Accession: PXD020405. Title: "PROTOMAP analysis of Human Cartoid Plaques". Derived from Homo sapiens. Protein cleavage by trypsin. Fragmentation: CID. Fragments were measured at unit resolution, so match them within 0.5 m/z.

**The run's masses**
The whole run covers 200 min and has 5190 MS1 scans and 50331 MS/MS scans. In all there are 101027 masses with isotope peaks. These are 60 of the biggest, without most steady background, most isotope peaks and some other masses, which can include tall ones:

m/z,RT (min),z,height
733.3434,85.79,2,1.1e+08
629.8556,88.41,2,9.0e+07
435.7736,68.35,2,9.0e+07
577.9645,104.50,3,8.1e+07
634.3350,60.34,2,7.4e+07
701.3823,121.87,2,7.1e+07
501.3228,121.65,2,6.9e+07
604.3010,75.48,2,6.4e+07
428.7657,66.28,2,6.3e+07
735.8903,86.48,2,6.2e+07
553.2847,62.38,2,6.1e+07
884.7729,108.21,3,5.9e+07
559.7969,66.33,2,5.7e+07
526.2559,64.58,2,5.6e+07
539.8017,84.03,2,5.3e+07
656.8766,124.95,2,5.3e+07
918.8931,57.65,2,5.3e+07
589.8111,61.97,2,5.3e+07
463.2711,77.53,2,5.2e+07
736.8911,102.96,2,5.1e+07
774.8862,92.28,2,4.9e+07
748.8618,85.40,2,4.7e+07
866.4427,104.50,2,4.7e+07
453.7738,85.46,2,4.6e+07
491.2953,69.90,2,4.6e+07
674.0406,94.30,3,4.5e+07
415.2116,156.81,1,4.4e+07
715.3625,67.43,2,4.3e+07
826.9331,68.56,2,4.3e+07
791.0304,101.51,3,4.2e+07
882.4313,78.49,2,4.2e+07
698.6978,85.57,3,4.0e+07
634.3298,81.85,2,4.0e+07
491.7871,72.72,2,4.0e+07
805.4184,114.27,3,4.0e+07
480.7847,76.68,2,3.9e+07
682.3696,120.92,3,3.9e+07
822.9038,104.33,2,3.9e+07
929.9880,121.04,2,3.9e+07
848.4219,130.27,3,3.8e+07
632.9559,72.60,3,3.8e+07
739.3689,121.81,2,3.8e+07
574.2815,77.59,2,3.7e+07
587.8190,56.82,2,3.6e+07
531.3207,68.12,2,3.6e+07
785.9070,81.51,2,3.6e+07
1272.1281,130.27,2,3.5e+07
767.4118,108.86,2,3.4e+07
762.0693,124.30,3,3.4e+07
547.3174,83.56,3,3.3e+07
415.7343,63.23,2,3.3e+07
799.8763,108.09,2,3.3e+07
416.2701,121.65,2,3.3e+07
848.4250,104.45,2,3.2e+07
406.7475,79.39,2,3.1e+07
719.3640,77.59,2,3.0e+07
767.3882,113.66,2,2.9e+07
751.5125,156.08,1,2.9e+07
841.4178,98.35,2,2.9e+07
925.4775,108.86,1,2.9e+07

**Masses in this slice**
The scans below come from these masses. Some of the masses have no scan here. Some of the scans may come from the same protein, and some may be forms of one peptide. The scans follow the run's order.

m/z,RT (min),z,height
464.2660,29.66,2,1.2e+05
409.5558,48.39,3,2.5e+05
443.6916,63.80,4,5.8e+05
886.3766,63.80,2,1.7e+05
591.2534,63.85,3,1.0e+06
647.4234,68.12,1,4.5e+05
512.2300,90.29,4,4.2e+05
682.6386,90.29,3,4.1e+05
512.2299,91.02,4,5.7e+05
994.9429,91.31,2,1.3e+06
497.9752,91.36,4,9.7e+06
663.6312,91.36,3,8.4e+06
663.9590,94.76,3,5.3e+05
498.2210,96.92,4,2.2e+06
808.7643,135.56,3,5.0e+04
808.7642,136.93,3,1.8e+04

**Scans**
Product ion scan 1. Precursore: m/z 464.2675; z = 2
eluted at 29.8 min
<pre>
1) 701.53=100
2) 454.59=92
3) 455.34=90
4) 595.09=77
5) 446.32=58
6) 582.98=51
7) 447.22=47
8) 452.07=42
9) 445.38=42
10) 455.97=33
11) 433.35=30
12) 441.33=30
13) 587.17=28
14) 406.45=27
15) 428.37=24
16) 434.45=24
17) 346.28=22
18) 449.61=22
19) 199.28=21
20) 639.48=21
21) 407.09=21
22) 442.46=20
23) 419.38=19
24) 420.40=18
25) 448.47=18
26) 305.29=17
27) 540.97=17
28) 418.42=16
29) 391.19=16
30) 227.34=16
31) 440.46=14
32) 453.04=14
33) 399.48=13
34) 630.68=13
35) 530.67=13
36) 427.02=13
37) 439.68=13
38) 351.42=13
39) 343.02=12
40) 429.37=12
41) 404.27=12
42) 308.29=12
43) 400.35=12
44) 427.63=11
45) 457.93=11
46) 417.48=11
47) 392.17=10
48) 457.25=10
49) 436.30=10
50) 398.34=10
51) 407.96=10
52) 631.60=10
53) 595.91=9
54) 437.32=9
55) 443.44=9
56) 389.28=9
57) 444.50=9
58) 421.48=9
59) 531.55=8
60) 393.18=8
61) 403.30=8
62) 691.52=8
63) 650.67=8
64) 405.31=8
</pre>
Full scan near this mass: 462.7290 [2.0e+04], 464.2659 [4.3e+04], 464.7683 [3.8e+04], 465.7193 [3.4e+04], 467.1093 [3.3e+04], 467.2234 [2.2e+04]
Peptide candidates:
- IINGPQGTK - confident
Identified fragments:
<pre>
1) 701.53=100 "y(7)"
2) 454.59=92 "unassigned"
3) 455.34=90 "unassigned"
4) 595.09=77 "unassigned"
5) 446.32=58 "unassigned"
6) 582.98=51 "unassigned"
7) 447.22=47 "unassigned"
8) 452.07=42 "unassigned"
9) 445.38=42 "unassigned"
10) 455.97=33 "unassigned"
11) 433.35=30 "y(4)"
12) 441.33=30 "unassigned"
13) 587.17=28 "unassigned"
14) 406.45=27 "unassigned"
15) 428.37=24 "unassigned"
16) 434.45=24 "unassigned"
17) 346.28=22 "unassigned"
18) 449.61=22 "unassigned"
19) 199.28=21 "a(2)"
20) 639.48=21 "unassigned"
21) 407.09=21 "unassigned"
22) 442.46=20 "unassigned"
23) 419.38=19 "unassigned"
24) 420.40=18 "unassigned"
25) 448.47=18 "unassigned"
26) 305.29=17 "y(3)"
27) 540.97=17 "unassigned"
28) 418.42=16 "unassigned"
29) 391.19=16 "unassigned"
30) 227.34=16 "b(2)"
31) 440.46=14 "unassigned"
32) 453.04=14 "unassigned"
33) 399.48=13 "unassigned"
34) 630.68=13 "unassigned"
35) 530.67=13 "unassigned"
36) 427.02=13 "unassigned"
37) 439.68=13 "unassigned"
38) 351.42=13 "unassigned"
39) 343.02=12 "unassigned"
40) 429.37=12 "unassigned"
41) 404.27=12 "unassigned"
42) 308.29=12 "unassigned"
43) 400.35=12 "unassigned"
44) 427.63=11 "unassigned"
45) 457.93=11 "unassigned"
46) 417.48=11 "unassigned"
47) 392.17=10 "unassigned"
48) 457.25=10 "unassigned"
49) 436.30=10 "unassigned"
50) 398.34=10 "b(4)"
51) 407.96=10 "unassigned"
52) 631.60=10 "unassigned"
53) 595.91=9 "unassigned"
54) 437.32=9 "unassigned"
55) 443.44=9 "unassigned"
56) 389.28=9 "unassigned"
57) 444.50=9 "unassigned"
58) 421.48=9 "unassigned"
59) 531.55=8 "unassigned"
60) 393.18=8 "unassigned"
61) 403.30=8 "unassigned"
62) 691.52=8 "unassigned"
63) 650.67=8 "unassigned"
64) 405.31=8 "unassigned"
</pre>

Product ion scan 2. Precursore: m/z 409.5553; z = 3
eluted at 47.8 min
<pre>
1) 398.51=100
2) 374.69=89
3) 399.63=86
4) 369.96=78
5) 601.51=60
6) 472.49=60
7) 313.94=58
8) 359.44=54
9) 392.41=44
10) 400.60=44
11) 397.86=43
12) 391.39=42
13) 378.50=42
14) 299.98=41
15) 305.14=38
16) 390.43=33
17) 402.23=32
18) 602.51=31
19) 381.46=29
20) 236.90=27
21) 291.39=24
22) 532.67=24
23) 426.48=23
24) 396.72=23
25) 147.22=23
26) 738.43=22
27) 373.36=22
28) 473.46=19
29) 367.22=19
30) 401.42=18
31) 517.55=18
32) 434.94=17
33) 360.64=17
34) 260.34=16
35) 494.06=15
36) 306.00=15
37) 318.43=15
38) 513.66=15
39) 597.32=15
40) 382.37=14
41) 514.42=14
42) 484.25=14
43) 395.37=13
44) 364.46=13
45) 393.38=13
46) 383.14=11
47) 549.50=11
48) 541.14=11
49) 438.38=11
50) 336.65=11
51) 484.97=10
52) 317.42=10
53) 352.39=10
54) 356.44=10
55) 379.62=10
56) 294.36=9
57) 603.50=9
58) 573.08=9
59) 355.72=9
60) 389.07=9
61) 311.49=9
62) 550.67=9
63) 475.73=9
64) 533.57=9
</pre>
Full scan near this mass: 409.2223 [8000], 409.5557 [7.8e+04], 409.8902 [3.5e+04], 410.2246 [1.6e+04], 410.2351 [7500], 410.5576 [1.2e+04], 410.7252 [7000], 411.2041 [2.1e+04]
Peptide candidates: not identified

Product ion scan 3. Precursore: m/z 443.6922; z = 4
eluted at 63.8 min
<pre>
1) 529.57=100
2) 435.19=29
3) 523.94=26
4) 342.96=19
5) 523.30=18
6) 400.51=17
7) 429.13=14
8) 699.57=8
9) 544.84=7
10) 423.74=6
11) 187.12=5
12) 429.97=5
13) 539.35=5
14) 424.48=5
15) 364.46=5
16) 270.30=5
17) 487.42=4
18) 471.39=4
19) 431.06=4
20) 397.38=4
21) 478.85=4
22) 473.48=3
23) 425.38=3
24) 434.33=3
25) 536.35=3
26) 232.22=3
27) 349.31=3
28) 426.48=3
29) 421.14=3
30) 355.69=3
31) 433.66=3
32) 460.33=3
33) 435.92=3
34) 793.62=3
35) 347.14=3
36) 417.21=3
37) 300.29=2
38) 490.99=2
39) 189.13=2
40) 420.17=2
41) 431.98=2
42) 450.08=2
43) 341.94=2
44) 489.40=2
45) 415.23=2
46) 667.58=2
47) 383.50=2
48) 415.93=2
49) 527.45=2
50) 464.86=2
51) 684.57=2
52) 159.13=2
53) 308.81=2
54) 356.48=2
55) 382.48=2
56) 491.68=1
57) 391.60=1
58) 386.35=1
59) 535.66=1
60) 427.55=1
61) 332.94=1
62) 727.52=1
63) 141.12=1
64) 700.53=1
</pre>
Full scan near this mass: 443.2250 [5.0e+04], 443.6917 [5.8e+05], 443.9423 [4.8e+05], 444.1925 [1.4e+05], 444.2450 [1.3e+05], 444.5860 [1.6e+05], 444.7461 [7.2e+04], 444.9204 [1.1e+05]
Peptide candidates:
- GEDHC[Carbamidomethyl]QFVDSHLDGR - confident
Identified fragments:
<pre>
1) 529.57=100 "y(13)+++"
2) 435.19=29 "unassigned"
3) 523.94=26 "unassigned"
4) 342.96=19 "y(6)++"
5) 523.30=18 "y(9)++"
6) 400.51=17 "y(7)++"
7) 429.13=14 "b(7)-NH3++ or b(7)-H2O++"
8) 699.57=8 "unassigned"
9) 544.84=7 "b(9)++"
10) 423.74=6 "unassigned"
11) 187.12=5 "b(2)"
12) 429.97=5 "unassigned"
13) 539.35=5 "unassigned"
14) 424.48=5 "unassigned"
15) 364.46=5 "unassigned"
16) 270.30=5 "unassigned"
17) 487.42=4 "b(8)++"
18) 471.39=4 "unassigned"
19) 431.06=4 "unassigned"
20) 397.38=4 "unassigned"
21) 478.85=4 "unassigned"
22) 473.48=3 "unassigned"
23) 425.38=3 "unassigned"
24) 434.33=3 "unassigned"
25) 536.35=3 "unassigned"
26) 232.22=3 "y(2)"
27) 349.31=3 "unassigned"
28) 426.48=3 "unassigned"
29) 421.14=3 "b(4)-H2O"
30) 355.69=3 "unassigned"
31) 433.66=3 "unassigned"
32) 460.33=3 "y(4)"
33) 435.92=3 "unassigned"
34) 793.62=3 "unassigned"
35) 347.14=3 "y(3)"
36) 417.21=3 "unassigned"
37) 300.29=2 "unassigned"
38) 490.99=2 "unassigned"
39) 189.13=2 "unassigned"
40) 420.17=2 "unassigned"
41) 431.98=2 "unassigned"
42) 450.08=2 "unassigned"
43) 341.94=2 "unassigned"
44) 489.40=2 "unassigned"
45) 415.23=2 "unassigned"
46) 667.58=2 "unassigned"
47) 383.50=2 "unassigned"
48) 415.93=2 "unassigned"
49) 527.45=2 "unassigned"
50) 464.86=2 "unassigned"
51) 684.57=2 "unassigned"
52) 159.13=2 "unassigned"
53) 308.81=2 "unassigned"
54) 356.48=2 "unassigned"
55) 382.48=2 "unassigned"
56) 491.68=1 "unassigned"
57) 391.60=1 "unassigned"
58) 386.35=1 "unassigned"
59) 535.66=1 "unassigned"
60) 427.55=1 "unassigned"
61) 332.94=1 "unassigned"
62) 727.52=1 "unassigned"
63) 141.12=1 "unassigned"
64) 700.53=1 "unassigned"
</pre>

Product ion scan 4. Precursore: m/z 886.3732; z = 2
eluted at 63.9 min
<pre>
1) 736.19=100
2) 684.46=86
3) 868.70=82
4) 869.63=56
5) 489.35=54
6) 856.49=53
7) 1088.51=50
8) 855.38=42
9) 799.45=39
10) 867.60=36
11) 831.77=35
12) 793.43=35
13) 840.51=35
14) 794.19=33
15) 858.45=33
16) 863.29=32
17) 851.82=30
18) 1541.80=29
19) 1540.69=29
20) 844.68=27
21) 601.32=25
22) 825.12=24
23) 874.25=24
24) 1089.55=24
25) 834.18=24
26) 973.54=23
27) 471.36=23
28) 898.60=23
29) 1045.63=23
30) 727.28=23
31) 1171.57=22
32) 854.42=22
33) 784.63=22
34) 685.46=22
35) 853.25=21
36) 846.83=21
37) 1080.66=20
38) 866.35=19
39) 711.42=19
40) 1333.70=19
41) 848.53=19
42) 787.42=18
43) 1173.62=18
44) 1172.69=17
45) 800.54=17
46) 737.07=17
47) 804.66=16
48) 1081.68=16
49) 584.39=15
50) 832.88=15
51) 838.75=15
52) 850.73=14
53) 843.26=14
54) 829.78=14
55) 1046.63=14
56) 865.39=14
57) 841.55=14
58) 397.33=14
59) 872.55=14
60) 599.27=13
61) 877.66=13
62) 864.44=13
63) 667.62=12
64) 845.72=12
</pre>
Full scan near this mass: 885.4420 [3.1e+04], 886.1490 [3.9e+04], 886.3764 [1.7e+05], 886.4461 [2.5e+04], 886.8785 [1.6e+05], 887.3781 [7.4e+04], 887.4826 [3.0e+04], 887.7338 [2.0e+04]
Peptide candidates:
- GEDHC[Carbamidomethyl]QFVDSHLDGR - confident
Identified fragments:
<pre>
1) 736.19=100 "y(12)++"
2) 684.46=86 "y(6)"
3) 868.70=82 "unassigned"
4) 869.63=56 "unassigned"
5) 489.35=54 "unassigned"
6) 856.49=53 "unassigned"
7) 1088.51=50 "b(9)"
8) 855.38=42 "unassigned"
9) 799.45=39 "y(7)"
10) 867.60=36 "unassigned"
11) 831.77=35 "unassigned"
12) 793.43=35 "y(13)++"
13) 840.51=35 "unassigned"
14) 794.19=33 "unassigned"
15) 858.45=33 "unassigned"
16) 863.29=32 "unassigned"
17) 851.82=30 "unassigned"
18) 1541.80=29 "b(13) iso1"
19) 1540.69=29 "b(13)"
20) 844.68=27 "unassigned"
21) 601.32=25 "unassigned"
22) 825.12=24 "unassigned"
23) 874.25=24 "b(7)"
24) 1089.55=24 "b(9) iso1"
25) 834.18=24 "unassigned"
26) 973.54=23 "b(8)"
27) 471.36=23 "unassigned"
28) 898.60=23 "y(8)"
29) 1045.63=23 "y(9)"
30) 727.28=23 "b(6)"
31) 1171.57=22 "unassigned"
32) 854.42=22 "unassigned"
33) 784.63=22 "unassigned"
34) 685.46=22 "y(6) iso1"
35) 853.25=21 "unassigned"
36) 846.83=21 "unassigned"
37) 1080.66=20 "unassigned"
38) 866.35=19 "unassigned"
39) 711.42=19 "unassigned"
40) 1333.70=19 "y(11)"
41) 848.53=19 "unassigned"
42) 787.42=18 "unassigned"
43) 1173.62=18 "y(10)"
44) 1172.69=17 "unassigned"
45) 800.54=17 "y(7) iso1"
46) 737.07=17 "unassigned"
47) 804.66=16 "unassigned"
48) 1081.68=16 "unassigned"
49) 584.39=15 "unassigned"
50) 832.88=15 "unassigned"
51) 838.75=15 "unassigned"
52) 850.73=14 "unassigned"
53) 843.26=14 "unassigned"
54) 829.78=14 "unassigned"
55) 1046.63=14 "y(9) iso1"
56) 865.39=14 "unassigned"
57) 841.55=14 "unassigned"
58) 397.33=14 "unassigned"
59) 872.55=14 "unassigned"
60) 599.27=13 "b(5)"
61) 877.66=13 "precursor-H2O++"
62) 864.44=13 "unassigned"
63) 667.62=12 "y(11)++"
64) 845.72=12 "unassigned"
</pre>

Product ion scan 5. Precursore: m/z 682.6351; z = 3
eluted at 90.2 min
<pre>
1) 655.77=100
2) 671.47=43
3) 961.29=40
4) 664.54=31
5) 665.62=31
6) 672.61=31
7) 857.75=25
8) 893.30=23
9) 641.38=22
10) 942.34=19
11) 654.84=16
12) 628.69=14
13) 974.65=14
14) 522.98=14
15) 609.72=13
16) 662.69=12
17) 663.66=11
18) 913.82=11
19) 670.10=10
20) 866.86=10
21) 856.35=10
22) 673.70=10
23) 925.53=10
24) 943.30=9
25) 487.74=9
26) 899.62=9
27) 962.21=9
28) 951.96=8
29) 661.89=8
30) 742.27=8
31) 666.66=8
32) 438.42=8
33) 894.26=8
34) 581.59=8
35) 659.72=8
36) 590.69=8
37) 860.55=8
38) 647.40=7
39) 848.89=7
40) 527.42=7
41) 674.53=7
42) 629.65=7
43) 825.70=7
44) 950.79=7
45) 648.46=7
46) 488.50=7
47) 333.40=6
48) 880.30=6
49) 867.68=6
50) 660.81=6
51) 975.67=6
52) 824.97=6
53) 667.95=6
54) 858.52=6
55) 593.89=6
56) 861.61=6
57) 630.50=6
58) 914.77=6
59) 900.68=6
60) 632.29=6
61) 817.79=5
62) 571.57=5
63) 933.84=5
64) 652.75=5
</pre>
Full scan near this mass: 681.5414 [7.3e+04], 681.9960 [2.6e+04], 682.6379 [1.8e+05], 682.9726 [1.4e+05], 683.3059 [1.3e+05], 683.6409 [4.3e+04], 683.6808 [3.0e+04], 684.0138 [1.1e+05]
Peptide candidates:
- YGDNNHSQGVNWFH[Carbamidomethyl]WK - likely
Identified fragments:
<pre>
1) 655.77=100 "unassigned"
2) 671.47=43 "unassigned"
3) 961.29=40 "unassigned"
4) 664.54=31 "y(10)-H2O++"
5) 665.62=31 "unassigned"
6) 672.61=31 "unassigned"
7) 857.75=25 "b(14)++"
8) 893.30=23 "unassigned"
9) 641.38=22 "unassigned"
10) 942.34=19 "unassigned"
11) 654.84=16 "unassigned"
12) 628.69=14 "unassigned"
13) 974.65=14 "y(6)"
14) 522.98=14 "unassigned"
15) 609.72=13 "unassigned"
16) 662.69=12 "unassigned"
17) 663.66=11 "unassigned"
18) 913.82=11 "y(14)++"
19) 670.10=10 "unassigned"
20) 866.86=10 "unassigned"
21) 856.35=10 "y(13)++"
22) 673.70=10 "unassigned"
23) 925.53=10 "unassigned"
24) 943.30=9 "unassigned"
25) 487.74=9 "unassigned"
26) 899.62=9 "unassigned"
27) 962.21=9 "unassigned"
28) 951.96=8 "unassigned"
29) 661.89=8 "unassigned"
30) 742.27=8 "y(11)++"
31) 666.66=8 "unassigned"
32) 438.42=8 "unassigned"
33) 894.26=8 "unassigned"
34) 581.59=8 "unassigned"
35) 659.72=8 "unassigned"
36) 590.69=8 "unassigned"
37) 860.55=8 "y(5)"
38) 647.40=7 "unassigned"
39) 848.89=7 "unassigned"
40) 527.42=7 "y(3)"
41) 674.53=7 "unassigned"
42) 629.65=7 "unassigned"
43) 825.70=7 "unassigned"
44) 950.79=7 "unassigned"
45) 648.46=7 "unassigned"
46) 488.50=7 "unassigned"
47) 333.40=6 "unassigned"
48) 880.30=6 "unassigned"
49) 867.68=6 "unassigned"
50) 660.81=6 "unassigned"
51) 975.67=6 "y(6) iso1"
52) 824.97=6 "unassigned"
53) 667.95=6 "unassigned"
54) 858.52=6 "unassigned"
55) 593.89=6 "b(11)++"
56) 861.61=6 "unassigned"
57) 630.50=6 "unassigned"
58) 914.77=6 "unassigned"
59) 900.68=6 "unassigned"
60) 632.29=6 "unassigned"
61) 817.79=5 "unassigned"
62) 571.57=5 "unassigned"
63) 933.84=5 "unassigned"
64) 652.75=5 "unassigned"
</pre>

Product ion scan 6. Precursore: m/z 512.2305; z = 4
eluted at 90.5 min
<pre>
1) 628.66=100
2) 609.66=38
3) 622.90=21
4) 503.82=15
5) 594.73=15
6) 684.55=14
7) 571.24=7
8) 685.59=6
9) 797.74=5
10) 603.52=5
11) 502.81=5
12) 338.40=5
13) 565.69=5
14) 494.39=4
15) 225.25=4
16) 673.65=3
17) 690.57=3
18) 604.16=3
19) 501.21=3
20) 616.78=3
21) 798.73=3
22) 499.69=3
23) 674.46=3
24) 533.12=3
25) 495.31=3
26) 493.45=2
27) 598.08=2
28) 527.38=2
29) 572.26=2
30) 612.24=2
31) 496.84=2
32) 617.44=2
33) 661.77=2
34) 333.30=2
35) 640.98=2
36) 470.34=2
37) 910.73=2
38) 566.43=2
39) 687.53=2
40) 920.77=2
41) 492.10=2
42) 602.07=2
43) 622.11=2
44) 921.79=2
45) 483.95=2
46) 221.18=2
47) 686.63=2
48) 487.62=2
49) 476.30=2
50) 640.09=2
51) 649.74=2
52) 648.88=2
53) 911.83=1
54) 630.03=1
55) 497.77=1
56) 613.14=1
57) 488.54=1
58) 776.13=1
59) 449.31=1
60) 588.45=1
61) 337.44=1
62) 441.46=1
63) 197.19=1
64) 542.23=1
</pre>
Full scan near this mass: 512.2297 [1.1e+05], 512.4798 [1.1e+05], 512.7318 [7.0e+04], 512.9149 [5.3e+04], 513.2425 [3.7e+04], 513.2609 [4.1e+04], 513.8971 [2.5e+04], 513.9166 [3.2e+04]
Peptide candidates:
- YGDNNHSQGVNWFH[Carbamidomethyl]WK - likely
Identified fragments:
<pre>
1) 628.66=100 "y(15)+++"
2) 609.66=38 "y(14)+++"
3) 622.90=21 "unassigned"
4) 503.82=15 "unassigned"
5) 594.73=15 "unassigned"
6) 684.55=14 "unassigned"
7) 571.24=7 "unassigned"
8) 685.59=6 "unassigned"
9) 797.74=5 "unassigned"
10) 603.52=5 "unassigned"
11) 502.81=5 "unassigned"
12) 338.40=5 "unassigned"
13) 565.69=5 "unassigned"
14) 494.39=4 "unassigned"
15) 225.25=4 "unassigned"
16) 673.65=3 "unassigned"
17) 690.57=3 "unassigned"
18) 604.16=3 "unassigned"
19) 501.21=3 "unassigned"
20) 616.78=3 "unassigned"
21) 798.73=3 "unassigned"
22) 499.69=3 "unassigned"
23) 674.46=3 "unassigned"
24) 533.12=3 "unassigned"
25) 495.31=3 "unassigned"
26) 493.45=2 "unassigned"
27) 598.08=2 "unassigned"
28) 527.38=2 "y(3)"
29) 572.26=2 "unassigned"
30) 612.24=2 "unassigned"
31) 496.84=2 "unassigned"
32) 617.44=2 "unassigned"
33) 661.77=2 "unassigned"
34) 333.30=2 "y(2)"
35) 640.98=2 "unassigned"
36) 470.34=2 "unassigned"
37) 910.73=2 "unassigned"
38) 566.43=2 "unassigned"
39) 687.53=2 "unassigned"
40) 920.77=2 "unassigned"
41) 492.10=2 "unassigned"
42) 602.07=2 "unassigned"
43) 622.11=2 "unassigned"
44) 921.79=2 "unassigned"
45) 483.95=2 "unassigned"
46) 221.18=2 "unassigned"
47) 686.63=2 "unassigned"
48) 487.62=2 "unassigned"
49) 476.30=2 "unassigned"
50) 640.09=2 "unassigned"
51) 649.74=2 "unassigned"
52) 648.88=2 "unassigned"
53) 911.83=1 "unassigned"
54) 630.03=1 "unassigned"
55) 497.77=1 "unassigned"
56) 613.14=1 "unassigned"
57) 488.54=1 "unassigned"
58) 776.13=1 "unassigned"
59) 449.31=1 "unassigned"
60) 588.45=1 "unassigned"
61) 337.44=1 "unassigned"
62) 441.46=1 "unassigned"
63) 197.19=1 "unassigned"
64) 542.23=1 "unassigned"
</pre>

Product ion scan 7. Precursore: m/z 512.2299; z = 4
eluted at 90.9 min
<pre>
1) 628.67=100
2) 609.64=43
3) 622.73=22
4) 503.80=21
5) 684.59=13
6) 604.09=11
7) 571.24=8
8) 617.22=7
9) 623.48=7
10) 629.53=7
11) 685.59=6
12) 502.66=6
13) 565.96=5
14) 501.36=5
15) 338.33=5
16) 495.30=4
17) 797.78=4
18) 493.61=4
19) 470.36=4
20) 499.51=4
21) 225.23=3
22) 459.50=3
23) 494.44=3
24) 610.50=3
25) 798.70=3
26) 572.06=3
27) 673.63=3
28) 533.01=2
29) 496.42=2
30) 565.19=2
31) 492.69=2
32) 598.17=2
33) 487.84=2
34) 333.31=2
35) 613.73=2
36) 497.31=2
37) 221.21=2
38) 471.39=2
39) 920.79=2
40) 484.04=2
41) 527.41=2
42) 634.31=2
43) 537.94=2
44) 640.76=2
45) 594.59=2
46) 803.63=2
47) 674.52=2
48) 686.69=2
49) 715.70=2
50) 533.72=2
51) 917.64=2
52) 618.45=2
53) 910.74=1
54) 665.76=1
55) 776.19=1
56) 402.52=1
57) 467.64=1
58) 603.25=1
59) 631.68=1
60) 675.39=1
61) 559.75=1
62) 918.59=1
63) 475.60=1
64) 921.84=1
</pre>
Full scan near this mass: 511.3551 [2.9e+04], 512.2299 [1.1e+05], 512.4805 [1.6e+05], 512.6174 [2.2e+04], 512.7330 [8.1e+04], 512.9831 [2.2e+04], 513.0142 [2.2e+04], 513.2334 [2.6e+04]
Peptide candidates: unknown

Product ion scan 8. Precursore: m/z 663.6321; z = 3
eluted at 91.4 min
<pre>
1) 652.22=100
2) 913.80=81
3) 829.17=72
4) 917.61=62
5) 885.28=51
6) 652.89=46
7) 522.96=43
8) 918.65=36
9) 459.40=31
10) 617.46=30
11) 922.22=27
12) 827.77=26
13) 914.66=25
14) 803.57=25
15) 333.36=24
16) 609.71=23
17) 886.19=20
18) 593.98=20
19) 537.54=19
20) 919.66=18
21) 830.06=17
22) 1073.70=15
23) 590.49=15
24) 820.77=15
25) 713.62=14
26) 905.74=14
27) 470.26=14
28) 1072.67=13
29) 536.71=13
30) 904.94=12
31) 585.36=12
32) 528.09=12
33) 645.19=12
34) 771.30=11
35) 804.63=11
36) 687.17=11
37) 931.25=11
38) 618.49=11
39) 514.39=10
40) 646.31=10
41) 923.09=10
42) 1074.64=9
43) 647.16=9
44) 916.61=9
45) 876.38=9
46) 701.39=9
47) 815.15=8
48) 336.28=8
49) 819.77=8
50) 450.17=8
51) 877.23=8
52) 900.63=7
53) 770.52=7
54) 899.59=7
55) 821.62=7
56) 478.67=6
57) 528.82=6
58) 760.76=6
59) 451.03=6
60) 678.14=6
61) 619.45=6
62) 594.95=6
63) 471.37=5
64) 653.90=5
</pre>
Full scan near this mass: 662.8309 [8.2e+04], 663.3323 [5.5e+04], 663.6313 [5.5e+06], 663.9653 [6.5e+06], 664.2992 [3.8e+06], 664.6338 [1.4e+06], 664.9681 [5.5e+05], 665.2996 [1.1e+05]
Peptide candidates:
- YGDNNHSQGVNWFHWK - confident
Identified fragments:
<pre>
1) 652.22=100 "unassigned"
2) 913.80=81 "y(15)++"
3) 829.17=72 "b(14)++"
4) 917.61=62 "y(6)"
5) 885.28=51 "y(14)++"
6) 652.89=46 "unassigned"
7) 522.96=43 "unassigned"
8) 918.65=36 "y(6) iso1"
9) 459.40=31 "unassigned"
10) 617.46=30 "y(4)"
11) 922.22=27 "b(15)++"
12) 827.77=26 "y(13)++"
13) 914.66=25 "unassigned"
14) 803.57=25 "y(5)"
15) 333.36=24 "y(2)"
16) 609.71=23 "unassigned"
17) 886.19=20 "unassigned"
18) 593.98=20 "b(11)++"
19) 537.54=19 "y(8)++"
20) 919.66=18 "unassigned"
21) 830.06=17 "unassigned"
22) 1073.70=15 "y(8)"
23) 590.49=15 "unassigned"
24) 820.77=15 "unassigned"
25) 713.62=14 "y(11)++"
26) 905.74=14 "unassigned"
27) 470.26=14 "y(3) or y(11)-H2O+++"
28) 1072.67=13 "b(10)"
29) 536.71=13 "unassigned"
30) 904.94=12 "unassigned"
31) 585.36=12 "unassigned"
32) 528.09=12 "unassigned"
33) 645.19=12 "y(10)++"
34) 771.30=11 "unassigned"
35) 804.63=11 "y(5) iso1"
36) 687.17=11 "b(12)++"
37) 931.25=11 "unassigned"
38) 618.49=11 "y(4) iso1"
39) 514.39=10 "y(12)+++"
40) 646.31=10 "unassigned"
41) 923.09=10 "unassigned"
42) 1074.64=9 "y(8) iso1"
43) 647.16=9 "unassigned"
44) 916.61=9 "b(8)"
45) 876.38=9 "unassigned"
46) 701.39=9 "b(6)"
47) 815.15=8 "unassigned"
48) 336.28=8 "b(3)"
49) 819.77=8 "unassigned"
50) 450.17=8 "unassigned"
51) 877.23=8 "unassigned"
52) 900.63=7 "y(6)-NH3"
53) 770.52=7 "unassigned"
54) 899.59=7 "y(6)-H2O"
55) 821.62=7 "unassigned"
56) 478.67=6 "unassigned"
57) 528.82=6 "unassigned"
58) 760.76=6 "b(13)++"
59) 451.03=6 "unassigned"
60) 678.14=6 "b(12)-H2O++"
61) 619.45=6 "unassigned"
62) 594.95=6 "unassigned"
63) 471.37=5 "unassigned"
64) 653.90=5 "unassigned"
</pre>

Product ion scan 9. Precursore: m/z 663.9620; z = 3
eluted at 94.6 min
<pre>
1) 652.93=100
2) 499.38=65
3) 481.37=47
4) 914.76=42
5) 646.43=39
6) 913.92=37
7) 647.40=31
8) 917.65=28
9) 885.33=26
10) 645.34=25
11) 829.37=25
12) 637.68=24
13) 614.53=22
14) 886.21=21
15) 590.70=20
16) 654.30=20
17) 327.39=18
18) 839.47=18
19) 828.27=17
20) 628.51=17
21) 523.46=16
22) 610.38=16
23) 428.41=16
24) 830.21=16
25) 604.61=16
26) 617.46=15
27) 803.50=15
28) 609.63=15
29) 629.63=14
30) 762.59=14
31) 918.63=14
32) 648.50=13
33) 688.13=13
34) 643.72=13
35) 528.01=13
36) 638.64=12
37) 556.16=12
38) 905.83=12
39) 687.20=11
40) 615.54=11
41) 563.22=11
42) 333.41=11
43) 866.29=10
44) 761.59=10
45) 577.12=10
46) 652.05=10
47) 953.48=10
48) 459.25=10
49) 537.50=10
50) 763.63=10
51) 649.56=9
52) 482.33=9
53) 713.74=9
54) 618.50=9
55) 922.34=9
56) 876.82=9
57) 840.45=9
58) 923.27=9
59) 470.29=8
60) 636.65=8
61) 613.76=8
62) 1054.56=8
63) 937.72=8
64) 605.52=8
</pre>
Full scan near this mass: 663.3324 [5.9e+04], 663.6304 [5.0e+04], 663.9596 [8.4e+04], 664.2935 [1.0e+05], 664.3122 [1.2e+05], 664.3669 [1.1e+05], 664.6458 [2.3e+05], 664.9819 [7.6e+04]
Peptide candidates:
- YGDNNHSQ[Deamidated]GVNWFHWK - possible
- YGDNNHSQGVN[Deamidated]WFHWK - unlikely
- YGDNN[Deamidated]HSQGVNWFHWK - unlikely
- YGDN[Deamidated]NHSQGVNWFHWK - unlikely
Identified fragments (first sequence):
<pre>
1) 652.93=100 "unassigned"
2) 499.38=65 "unassigned"
3) 481.37=47 "unassigned"
4) 914.76=42 "unassigned"
5) 646.43=39 "unassigned"
6) 913.92=37 "y(15)++"
7) 647.40=31 "unassigned"
8) 917.65=28 "unassigned"
9) 885.33=26 "y(14)++"
10) 645.34=25 "y(10)++"
11) 829.37=25 "b(14)++"
12) 637.68=24 "unassigned"
13) 614.53=22 "unassigned"
14) 886.21=21 "unassigned"
15) 590.70=20 "unassigned"
16) 654.30=20 "unassigned"
17) 327.39=18 "unassigned"
18) 839.47=18 "unassigned"
19) 828.27=17 "unassigned"
20) 628.51=17 "unassigned"
21) 523.46=16 "unassigned"
22) 610.38=16 "unassigned"
23) 428.41=16 "unassigned"
24) 830.21=16 "unassigned"
25) 604.61=16 "unassigned"
26) 617.46=15 "y(4)"
27) 803.50=15 "y(5)"
28) 609.63=15 "unassigned"
29) 629.63=14 "unassigned"
30) 762.59=14 "unassigned"
31) 918.63=14 "unassigned"
32) 648.50=13 "unassigned"
33) 688.13=13 "unassigned"
34) 643.72=13 "unassigned"
35) 528.01=13 "unassigned"
36) 638.64=12 "unassigned"
37) 556.16=12 "unassigned"
38) 905.83=12 "unassigned"
39) 687.20=11 "b(12)++"
40) 615.54=11 "unassigned"
41) 563.22=11 "unassigned"
42) 333.41=11 "unassigned"
43) 866.29=10 "unassigned"
44) 761.59=10 "unassigned"
45) 577.12=10 "unassigned"
46) 652.05=10 "unassigned"
47) 953.48=10 "unassigned"
48) 459.25=10 "b(8)++ or y(6)++"
49) 537.50=10 "y(8)++ or b(10)++"
50) 763.63=10 "unassigned"
51) 649.56=9 "unassigned"
52) 482.33=9 "unassigned"
53) 713.74=9 "y(11)++"
54) 618.50=9 "unassigned"
55) 922.34=9 "b(15)++"
56) 876.82=9 "unassigned"
57) 840.45=9 "unassigned"
58) 923.27=9 "unassigned"
59) 470.29=8 "y(3)"
60) 636.65=8 "unassigned"
61) 613.76=8 "unassigned"
62) 1054.56=8 "unassigned"
63) 937.72=8 "unassigned"
64) 605.52=8 "unassigned"
</pre>

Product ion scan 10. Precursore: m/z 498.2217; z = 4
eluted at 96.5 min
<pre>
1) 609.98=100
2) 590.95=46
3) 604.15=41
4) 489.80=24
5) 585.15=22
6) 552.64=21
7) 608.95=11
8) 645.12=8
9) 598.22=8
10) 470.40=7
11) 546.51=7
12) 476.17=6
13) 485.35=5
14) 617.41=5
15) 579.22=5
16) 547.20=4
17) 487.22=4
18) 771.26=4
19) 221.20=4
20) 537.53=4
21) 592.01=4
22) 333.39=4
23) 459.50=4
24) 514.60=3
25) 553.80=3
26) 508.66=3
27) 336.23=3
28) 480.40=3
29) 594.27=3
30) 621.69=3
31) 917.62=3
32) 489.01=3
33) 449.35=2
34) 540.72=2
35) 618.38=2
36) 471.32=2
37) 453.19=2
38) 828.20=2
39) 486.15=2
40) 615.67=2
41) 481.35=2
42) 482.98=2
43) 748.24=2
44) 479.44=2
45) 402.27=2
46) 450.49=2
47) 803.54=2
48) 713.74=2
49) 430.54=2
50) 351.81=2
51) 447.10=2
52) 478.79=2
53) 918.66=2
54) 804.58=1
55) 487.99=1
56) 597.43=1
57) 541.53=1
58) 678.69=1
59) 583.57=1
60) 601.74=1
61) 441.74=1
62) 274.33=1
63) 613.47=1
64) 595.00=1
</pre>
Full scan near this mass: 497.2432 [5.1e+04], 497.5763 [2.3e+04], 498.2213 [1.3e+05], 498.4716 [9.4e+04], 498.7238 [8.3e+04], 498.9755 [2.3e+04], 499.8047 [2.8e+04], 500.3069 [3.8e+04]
Against scan 8, the neutral mass is about 0.98 Da heavier. Shared peaks include that scan's b(3), y(2), y(4) and y(13)++.
Peptide candidates:
- YGDNNHSQGVN[Deamidated]WFHWK - possible
- YGDNNHSQ[Deamidated]GVNWFHWK - unlikely
- YGDNN[Deamidated]HSQGVNWFHWK - unlikely
- YGDN[Deamidated]NHSQGVNWFHWK - unlikely
Identified fragments (first sequence):
<pre>
1) 609.98=100 "y(15)+++"
2) 590.95=46 "y(14)+++"
3) 604.15=41 "unassigned"
4) 489.80=24 "unassigned"
5) 585.15=22 "unassigned"
6) 552.64=21 "y(13)+++"
7) 608.95=11 "unassigned"
8) 645.12=8 "unassigned"
9) 598.22=8 "unassigned"
10) 470.40=7 "y(3)"
11) 546.51=7 "unassigned"
12) 476.17=6 "unassigned"
13) 485.35=5 "unassigned"
14) 617.41=5 "y(4)"
15) 579.22=5 "unassigned"
16) 547.20=4 "unassigned"
17) 487.22=4 "unassigned"
18) 771.26=4 "unassigned"
19) 221.20=4 "b(2)"
20) 537.53=4 "unassigned"
21) 592.01=4 "unassigned"
22) 333.39=4 "y(2)"
23) 459.50=4 "unassigned"
24) 514.60=3 "unassigned"
25) 553.80=3 "unassigned"
26) 508.66=3 "unassigned"
27) 336.23=3 "b(3)"
28) 480.40=3 "unassigned"
29) 594.27=3 "unassigned"
30) 621.69=3 "unassigned"
31) 917.62=3 "unassigned"
32) 489.01=3 "unassigned"
33) 449.35=2 "unassigned"
34) 540.72=2 "unassigned"
35) 618.38=2 "y(4) iso1"
36) 471.32=2 "y(3) iso1"
37) 453.19=2 "unassigned"
38) 828.20=2 "y(13)++"
39) 486.15=2 "unassigned"
40) 615.67=2 "unassigned"
41) 481.35=2 "unassigned"
42) 482.98=2 "unassigned"
43) 748.24=2 "unassigned"
44) 479.44=2 "unassigned"
45) 402.27=2 "unassigned"
46) 450.49=2 "unassigned"
47) 803.54=2 "unassigned"
48) 713.74=2 "unassigned"
49) 430.54=2 "unassigned"
50) 351.81=2 "unassigned"
51) 447.10=2 "unassigned"
52) 478.79=2 "unassigned"
53) 918.66=2 "unassigned"
54) 804.58=1 "unassigned"
55) 487.99=1 "unassigned"
56) 597.43=1 "unassigned"
57) 541.53=1 "unassigned"
58) 678.69=1 "unassigned"
59) 583.57=1 "unassigned"
60) 601.74=1 "unassigned"
61) 441.74=1 "unassigned"
62) 274.33=1 "unassigned"
63) 613.47=1 "unassigned"
64) 595.00=1 "unassigned"
</pre>

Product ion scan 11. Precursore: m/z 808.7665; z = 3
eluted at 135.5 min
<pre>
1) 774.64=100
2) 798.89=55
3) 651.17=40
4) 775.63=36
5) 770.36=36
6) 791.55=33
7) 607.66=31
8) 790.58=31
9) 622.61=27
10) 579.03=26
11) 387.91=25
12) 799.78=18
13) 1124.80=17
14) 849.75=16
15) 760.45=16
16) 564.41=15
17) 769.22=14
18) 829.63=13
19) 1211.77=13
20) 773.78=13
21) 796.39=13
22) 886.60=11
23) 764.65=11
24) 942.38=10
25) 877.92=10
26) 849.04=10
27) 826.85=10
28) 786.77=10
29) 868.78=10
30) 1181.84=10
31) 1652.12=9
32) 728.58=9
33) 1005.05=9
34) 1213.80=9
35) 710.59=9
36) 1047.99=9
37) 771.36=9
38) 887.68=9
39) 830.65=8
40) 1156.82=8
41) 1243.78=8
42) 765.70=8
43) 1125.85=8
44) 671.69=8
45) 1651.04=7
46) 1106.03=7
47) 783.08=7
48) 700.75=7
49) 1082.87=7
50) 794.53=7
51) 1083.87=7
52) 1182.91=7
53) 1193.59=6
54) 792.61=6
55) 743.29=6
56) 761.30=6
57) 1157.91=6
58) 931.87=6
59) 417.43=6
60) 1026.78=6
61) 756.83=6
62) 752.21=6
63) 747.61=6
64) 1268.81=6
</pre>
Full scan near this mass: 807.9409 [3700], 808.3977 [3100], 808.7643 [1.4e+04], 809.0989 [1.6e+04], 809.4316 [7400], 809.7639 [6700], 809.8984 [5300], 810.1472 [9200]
Peptide candidates:
- TIVDLEGTPVVSPD[Carbamidomethyl]GLPLFGQGR - possible
- TIVDLE[Carbamidomethyl]GTPVVSPDGLPLFGQGR - unlikely
- TIVD[Carbamidomethyl]LEGTPVVSPDGLPLFGQGR - unlikely
Identified fragments (first sequence):
<pre>
1) 774.64=100 "y(7)"
2) 798.89=55 "y(15)++"
3) 651.17=40 "y(12)++"
4) 775.63=36 "y(7) iso1"
5) 770.36=36 "unassigned"
6) 791.55=33 "unassigned"
7) 607.66=31 "y(11)++"
8) 790.58=31 "unassigned"
9) 622.61=27 "unassigned"
10) 579.03=26 "unassigned"
11) 387.91=25 "y(7)++"
12) 799.78=18 "unassigned"
13) 1124.80=17 "b(11)"
14) 849.75=16 "unassigned"
15) 760.45=16 "b(15)-H2O++"
16) 564.41=15 "y(5)"
17) 769.22=14 "unassigned"
18) 829.63=13 "b(8)"
19) 1211.77=13 "b(12)"
20) 773.78=13 "unassigned"
21) 796.39=13 "unassigned"
22) 886.60=11 "unassigned"
23) 764.65=11 "unassigned"
24) 942.38=10 "y(18)++"
25) 877.92=10 "y(17)++"
26) 849.04=10 "y(16)++"
27) 826.85=10 "unassigned"
28) 786.77=10 "unassigned"
29) 868.78=10 "y(17)-H2O++"
30) 1181.84=10 "unassigned"
31) 1652.12=9 "b(16) iso1"
32) 728.58=9 "b(7)"
33) 1005.05=9 "unassigned"
34) 1213.80=9 "y(11)"
35) 710.59=9 "b(7)-H2O"
36) 1047.99=9 "unassigned"
37) 771.36=9 "unassigned"
38) 887.68=9 "y(8)"
39) 830.65=8 "b(8) iso1"
40) 1156.82=8 "unassigned"
41) 1243.78=8 "unassigned"
42) 765.70=8 "unassigned"
43) 1125.85=8 "unassigned"
44) 671.69=8 "b(6)"
45) 1651.04=7 "b(16)"
46) 1106.03=7 "y(21)++"
47) 783.08=7 "unassigned"
48) 700.75=7 "y(13)++"
49) 1082.87=7 "unassigned"
50) 794.53=7 "unassigned"
51) 1083.87=7 "unassigned"
52) 1182.91=7 "unassigned"
53) 1193.59=6 "unassigned"
54) 792.61=6 "unassigned"
55) 743.29=6 "unassigned"
56) 761.30=6 "unassigned"
57) 1157.91=6 "unassigned"
58) 931.87=6 "unassigned"
59) 417.43=6 "y(4)"
60) 1026.78=6 "unassigned"
61) 756.83=6 "unassigned"
62) 752.21=6 "unassigned"
63) 747.61=6 "unassigned"
64) 1268.81=6 "unassigned"
</pre>

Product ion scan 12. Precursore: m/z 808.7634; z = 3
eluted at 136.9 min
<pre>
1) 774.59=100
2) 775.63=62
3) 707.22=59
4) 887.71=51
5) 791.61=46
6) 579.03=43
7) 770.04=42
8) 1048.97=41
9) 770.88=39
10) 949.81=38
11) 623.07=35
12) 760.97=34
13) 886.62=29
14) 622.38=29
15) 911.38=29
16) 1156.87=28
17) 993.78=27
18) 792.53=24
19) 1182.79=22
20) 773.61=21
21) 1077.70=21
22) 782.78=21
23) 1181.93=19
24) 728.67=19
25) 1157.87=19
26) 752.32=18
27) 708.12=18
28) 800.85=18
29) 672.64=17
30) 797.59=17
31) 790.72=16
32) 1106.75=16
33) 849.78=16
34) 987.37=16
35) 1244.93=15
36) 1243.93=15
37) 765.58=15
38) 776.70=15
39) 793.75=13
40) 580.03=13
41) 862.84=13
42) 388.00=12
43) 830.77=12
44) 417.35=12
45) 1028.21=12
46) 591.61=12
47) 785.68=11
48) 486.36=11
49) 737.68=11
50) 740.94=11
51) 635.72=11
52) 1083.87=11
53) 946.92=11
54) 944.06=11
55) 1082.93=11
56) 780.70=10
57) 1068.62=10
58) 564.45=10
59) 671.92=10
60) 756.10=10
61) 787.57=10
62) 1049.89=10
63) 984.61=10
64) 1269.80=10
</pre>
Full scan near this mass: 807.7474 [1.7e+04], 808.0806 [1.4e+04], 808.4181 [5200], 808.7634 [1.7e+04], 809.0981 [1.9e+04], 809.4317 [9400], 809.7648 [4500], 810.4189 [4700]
Peptide candidates:
- [Carbamidomethyl]-TIVDLEGTPVVSPDGLPLFGQGR - possible
- TIVD[Carbamidomethyl]LEGTPVVSPDGLPLFGQGR - unlikely
- TIVDLE[Carbamidomethyl]GTPVVSPDGLPLFGQGR - unlikely
Identified fragments (first sequence):
<pre>
1) 774.59=100 "y(7)"
2) 775.63=62 "y(7) iso1"
3) 707.22=59 "unassigned"
4) 887.71=51 "y(8)"
5) 791.61=46 "unassigned"
6) 579.03=43 "y(11)++"
7) 770.04=42 "unassigned"
8) 1048.97=41 "unassigned"
9) 770.88=39 "unassigned"
10) 949.81=38 "unassigned"
11) 623.07=35 "unassigned"
12) 760.97=34 "unassigned"
13) 886.62=29 "b(8)"
14) 622.38=29 "unassigned"
15) 911.38=29 "unassigned"
16) 1156.87=28 "y(11)"
17) 993.78=27 "unassigned"
18) 792.53=24 "unassigned"
19) 1182.79=22 "unassigned"
20) 773.61=21 "unassigned"
21) 1077.70=21 "unassigned"
22) 782.78=21 "unassigned"
23) 1181.93=19 "b(11)"
24) 728.67=19 "b(6)"
25) 1157.87=19 "y(11) iso1"
26) 752.32=18 "unassigned"
27) 708.12=18 "unassigned"
28) 800.85=18 "unassigned"
29) 672.64=17 "unassigned"
30) 797.59=17 "unassigned"
31) 790.72=16 "unassigned"
32) 1106.75=16 "unassigned"
33) 849.78=16 "unassigned"
34) 987.37=16 "unassigned"
35) 1244.93=15 "unassigned"
36) 1243.93=15 "y(12)"
37) 765.58=15 "unassigned"
38) 776.70=15 "unassigned"
39) 793.75=13 "unassigned"
40) 580.03=13 "unassigned"
41) 862.84=13 "unassigned"
42) 388.00=12 "y(7)++"
43) 830.77=12 "unassigned"
44) 417.35=12 "y(4)"
45) 1028.21=12 "unassigned"
46) 591.61=12 "b(11)++"
47) 785.68=11 "b(7)"
48) 486.36=11 "b(4)"
49) 737.68=11 "unassigned"
50) 740.94=11 "unassigned"
51) 635.72=11 "unassigned"
52) 1083.87=11 "unassigned"
53) 946.92=11 "unassigned"
54) 944.06=11 "unassigned"
55) 1082.93=11 "unassigned"
56) 780.70=10 "unassigned"
57) 1068.62=10 "unassigned"
58) 564.45=10 "y(5)"
59) 671.92=10 "unassigned"
60) 756.10=10 "unassigned"
61) 787.57=10 "unassigned"
62) 1049.89=10 "unassigned"
63) 984.61=10 "unassigned"
64) 1269.80=10 "unassigned"
</pre>

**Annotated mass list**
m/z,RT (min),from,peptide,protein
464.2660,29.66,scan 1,IINGPQGTK,FNDC1
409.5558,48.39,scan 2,unassigned,-
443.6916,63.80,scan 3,GEDHC[Carbamidomethyl]QFVDSHLDGR,FNDC1
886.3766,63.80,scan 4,GEDHC[Carbamidomethyl]QFVDSHLDGR,FNDC1
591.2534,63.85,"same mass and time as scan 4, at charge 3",GEDHC[Carbamidomethyl]QFVDSHLDGR,FNDC1
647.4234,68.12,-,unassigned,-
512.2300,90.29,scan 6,YGDNNHSQGVNWFH[Carbamidomethyl]WK (uncertain),"TNC, if the peptide is right"
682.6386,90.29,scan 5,YGDNNHSQGVNWFH[Carbamidomethyl]WK (uncertain),"TNC, if the peptide is right"
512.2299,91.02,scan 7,unassigned,-
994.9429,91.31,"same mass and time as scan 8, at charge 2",YGDNNHSQGVNWFHWK,TNC
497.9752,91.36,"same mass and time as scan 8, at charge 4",YGDNNHSQGVNWFHWK,TNC
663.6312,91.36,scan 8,YGDNNHSQGVNWFHWK,TNC
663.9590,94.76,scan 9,YGDNNHSQ[Deamidated]GVNWFHWK (site uncertain),TNC
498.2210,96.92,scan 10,YGDNNHSQGVN[Deamidated]WFHWK (site uncertain),TNC
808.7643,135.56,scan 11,TIVDLEGTPVVSPD[Carbamidomethyl]GLPLFGQGR (only a guess),"FNDC1, if the peptide is right"
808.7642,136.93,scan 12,[Carbamidomethyl]-TIVDLEGTPVVSPDGLPLFGQGR (only a guess),"FNDC1, if the peptide is right"

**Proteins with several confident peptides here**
- Scans 1, 3 and 4: 2 peptides of Fibronectin type III domain-containing protein 1 (FNDC1, Q4ZHG4). These scans cover residues 1347-1355 and 1828-1842 of its 1894 residues. Scans 11 and 12 may belong here too.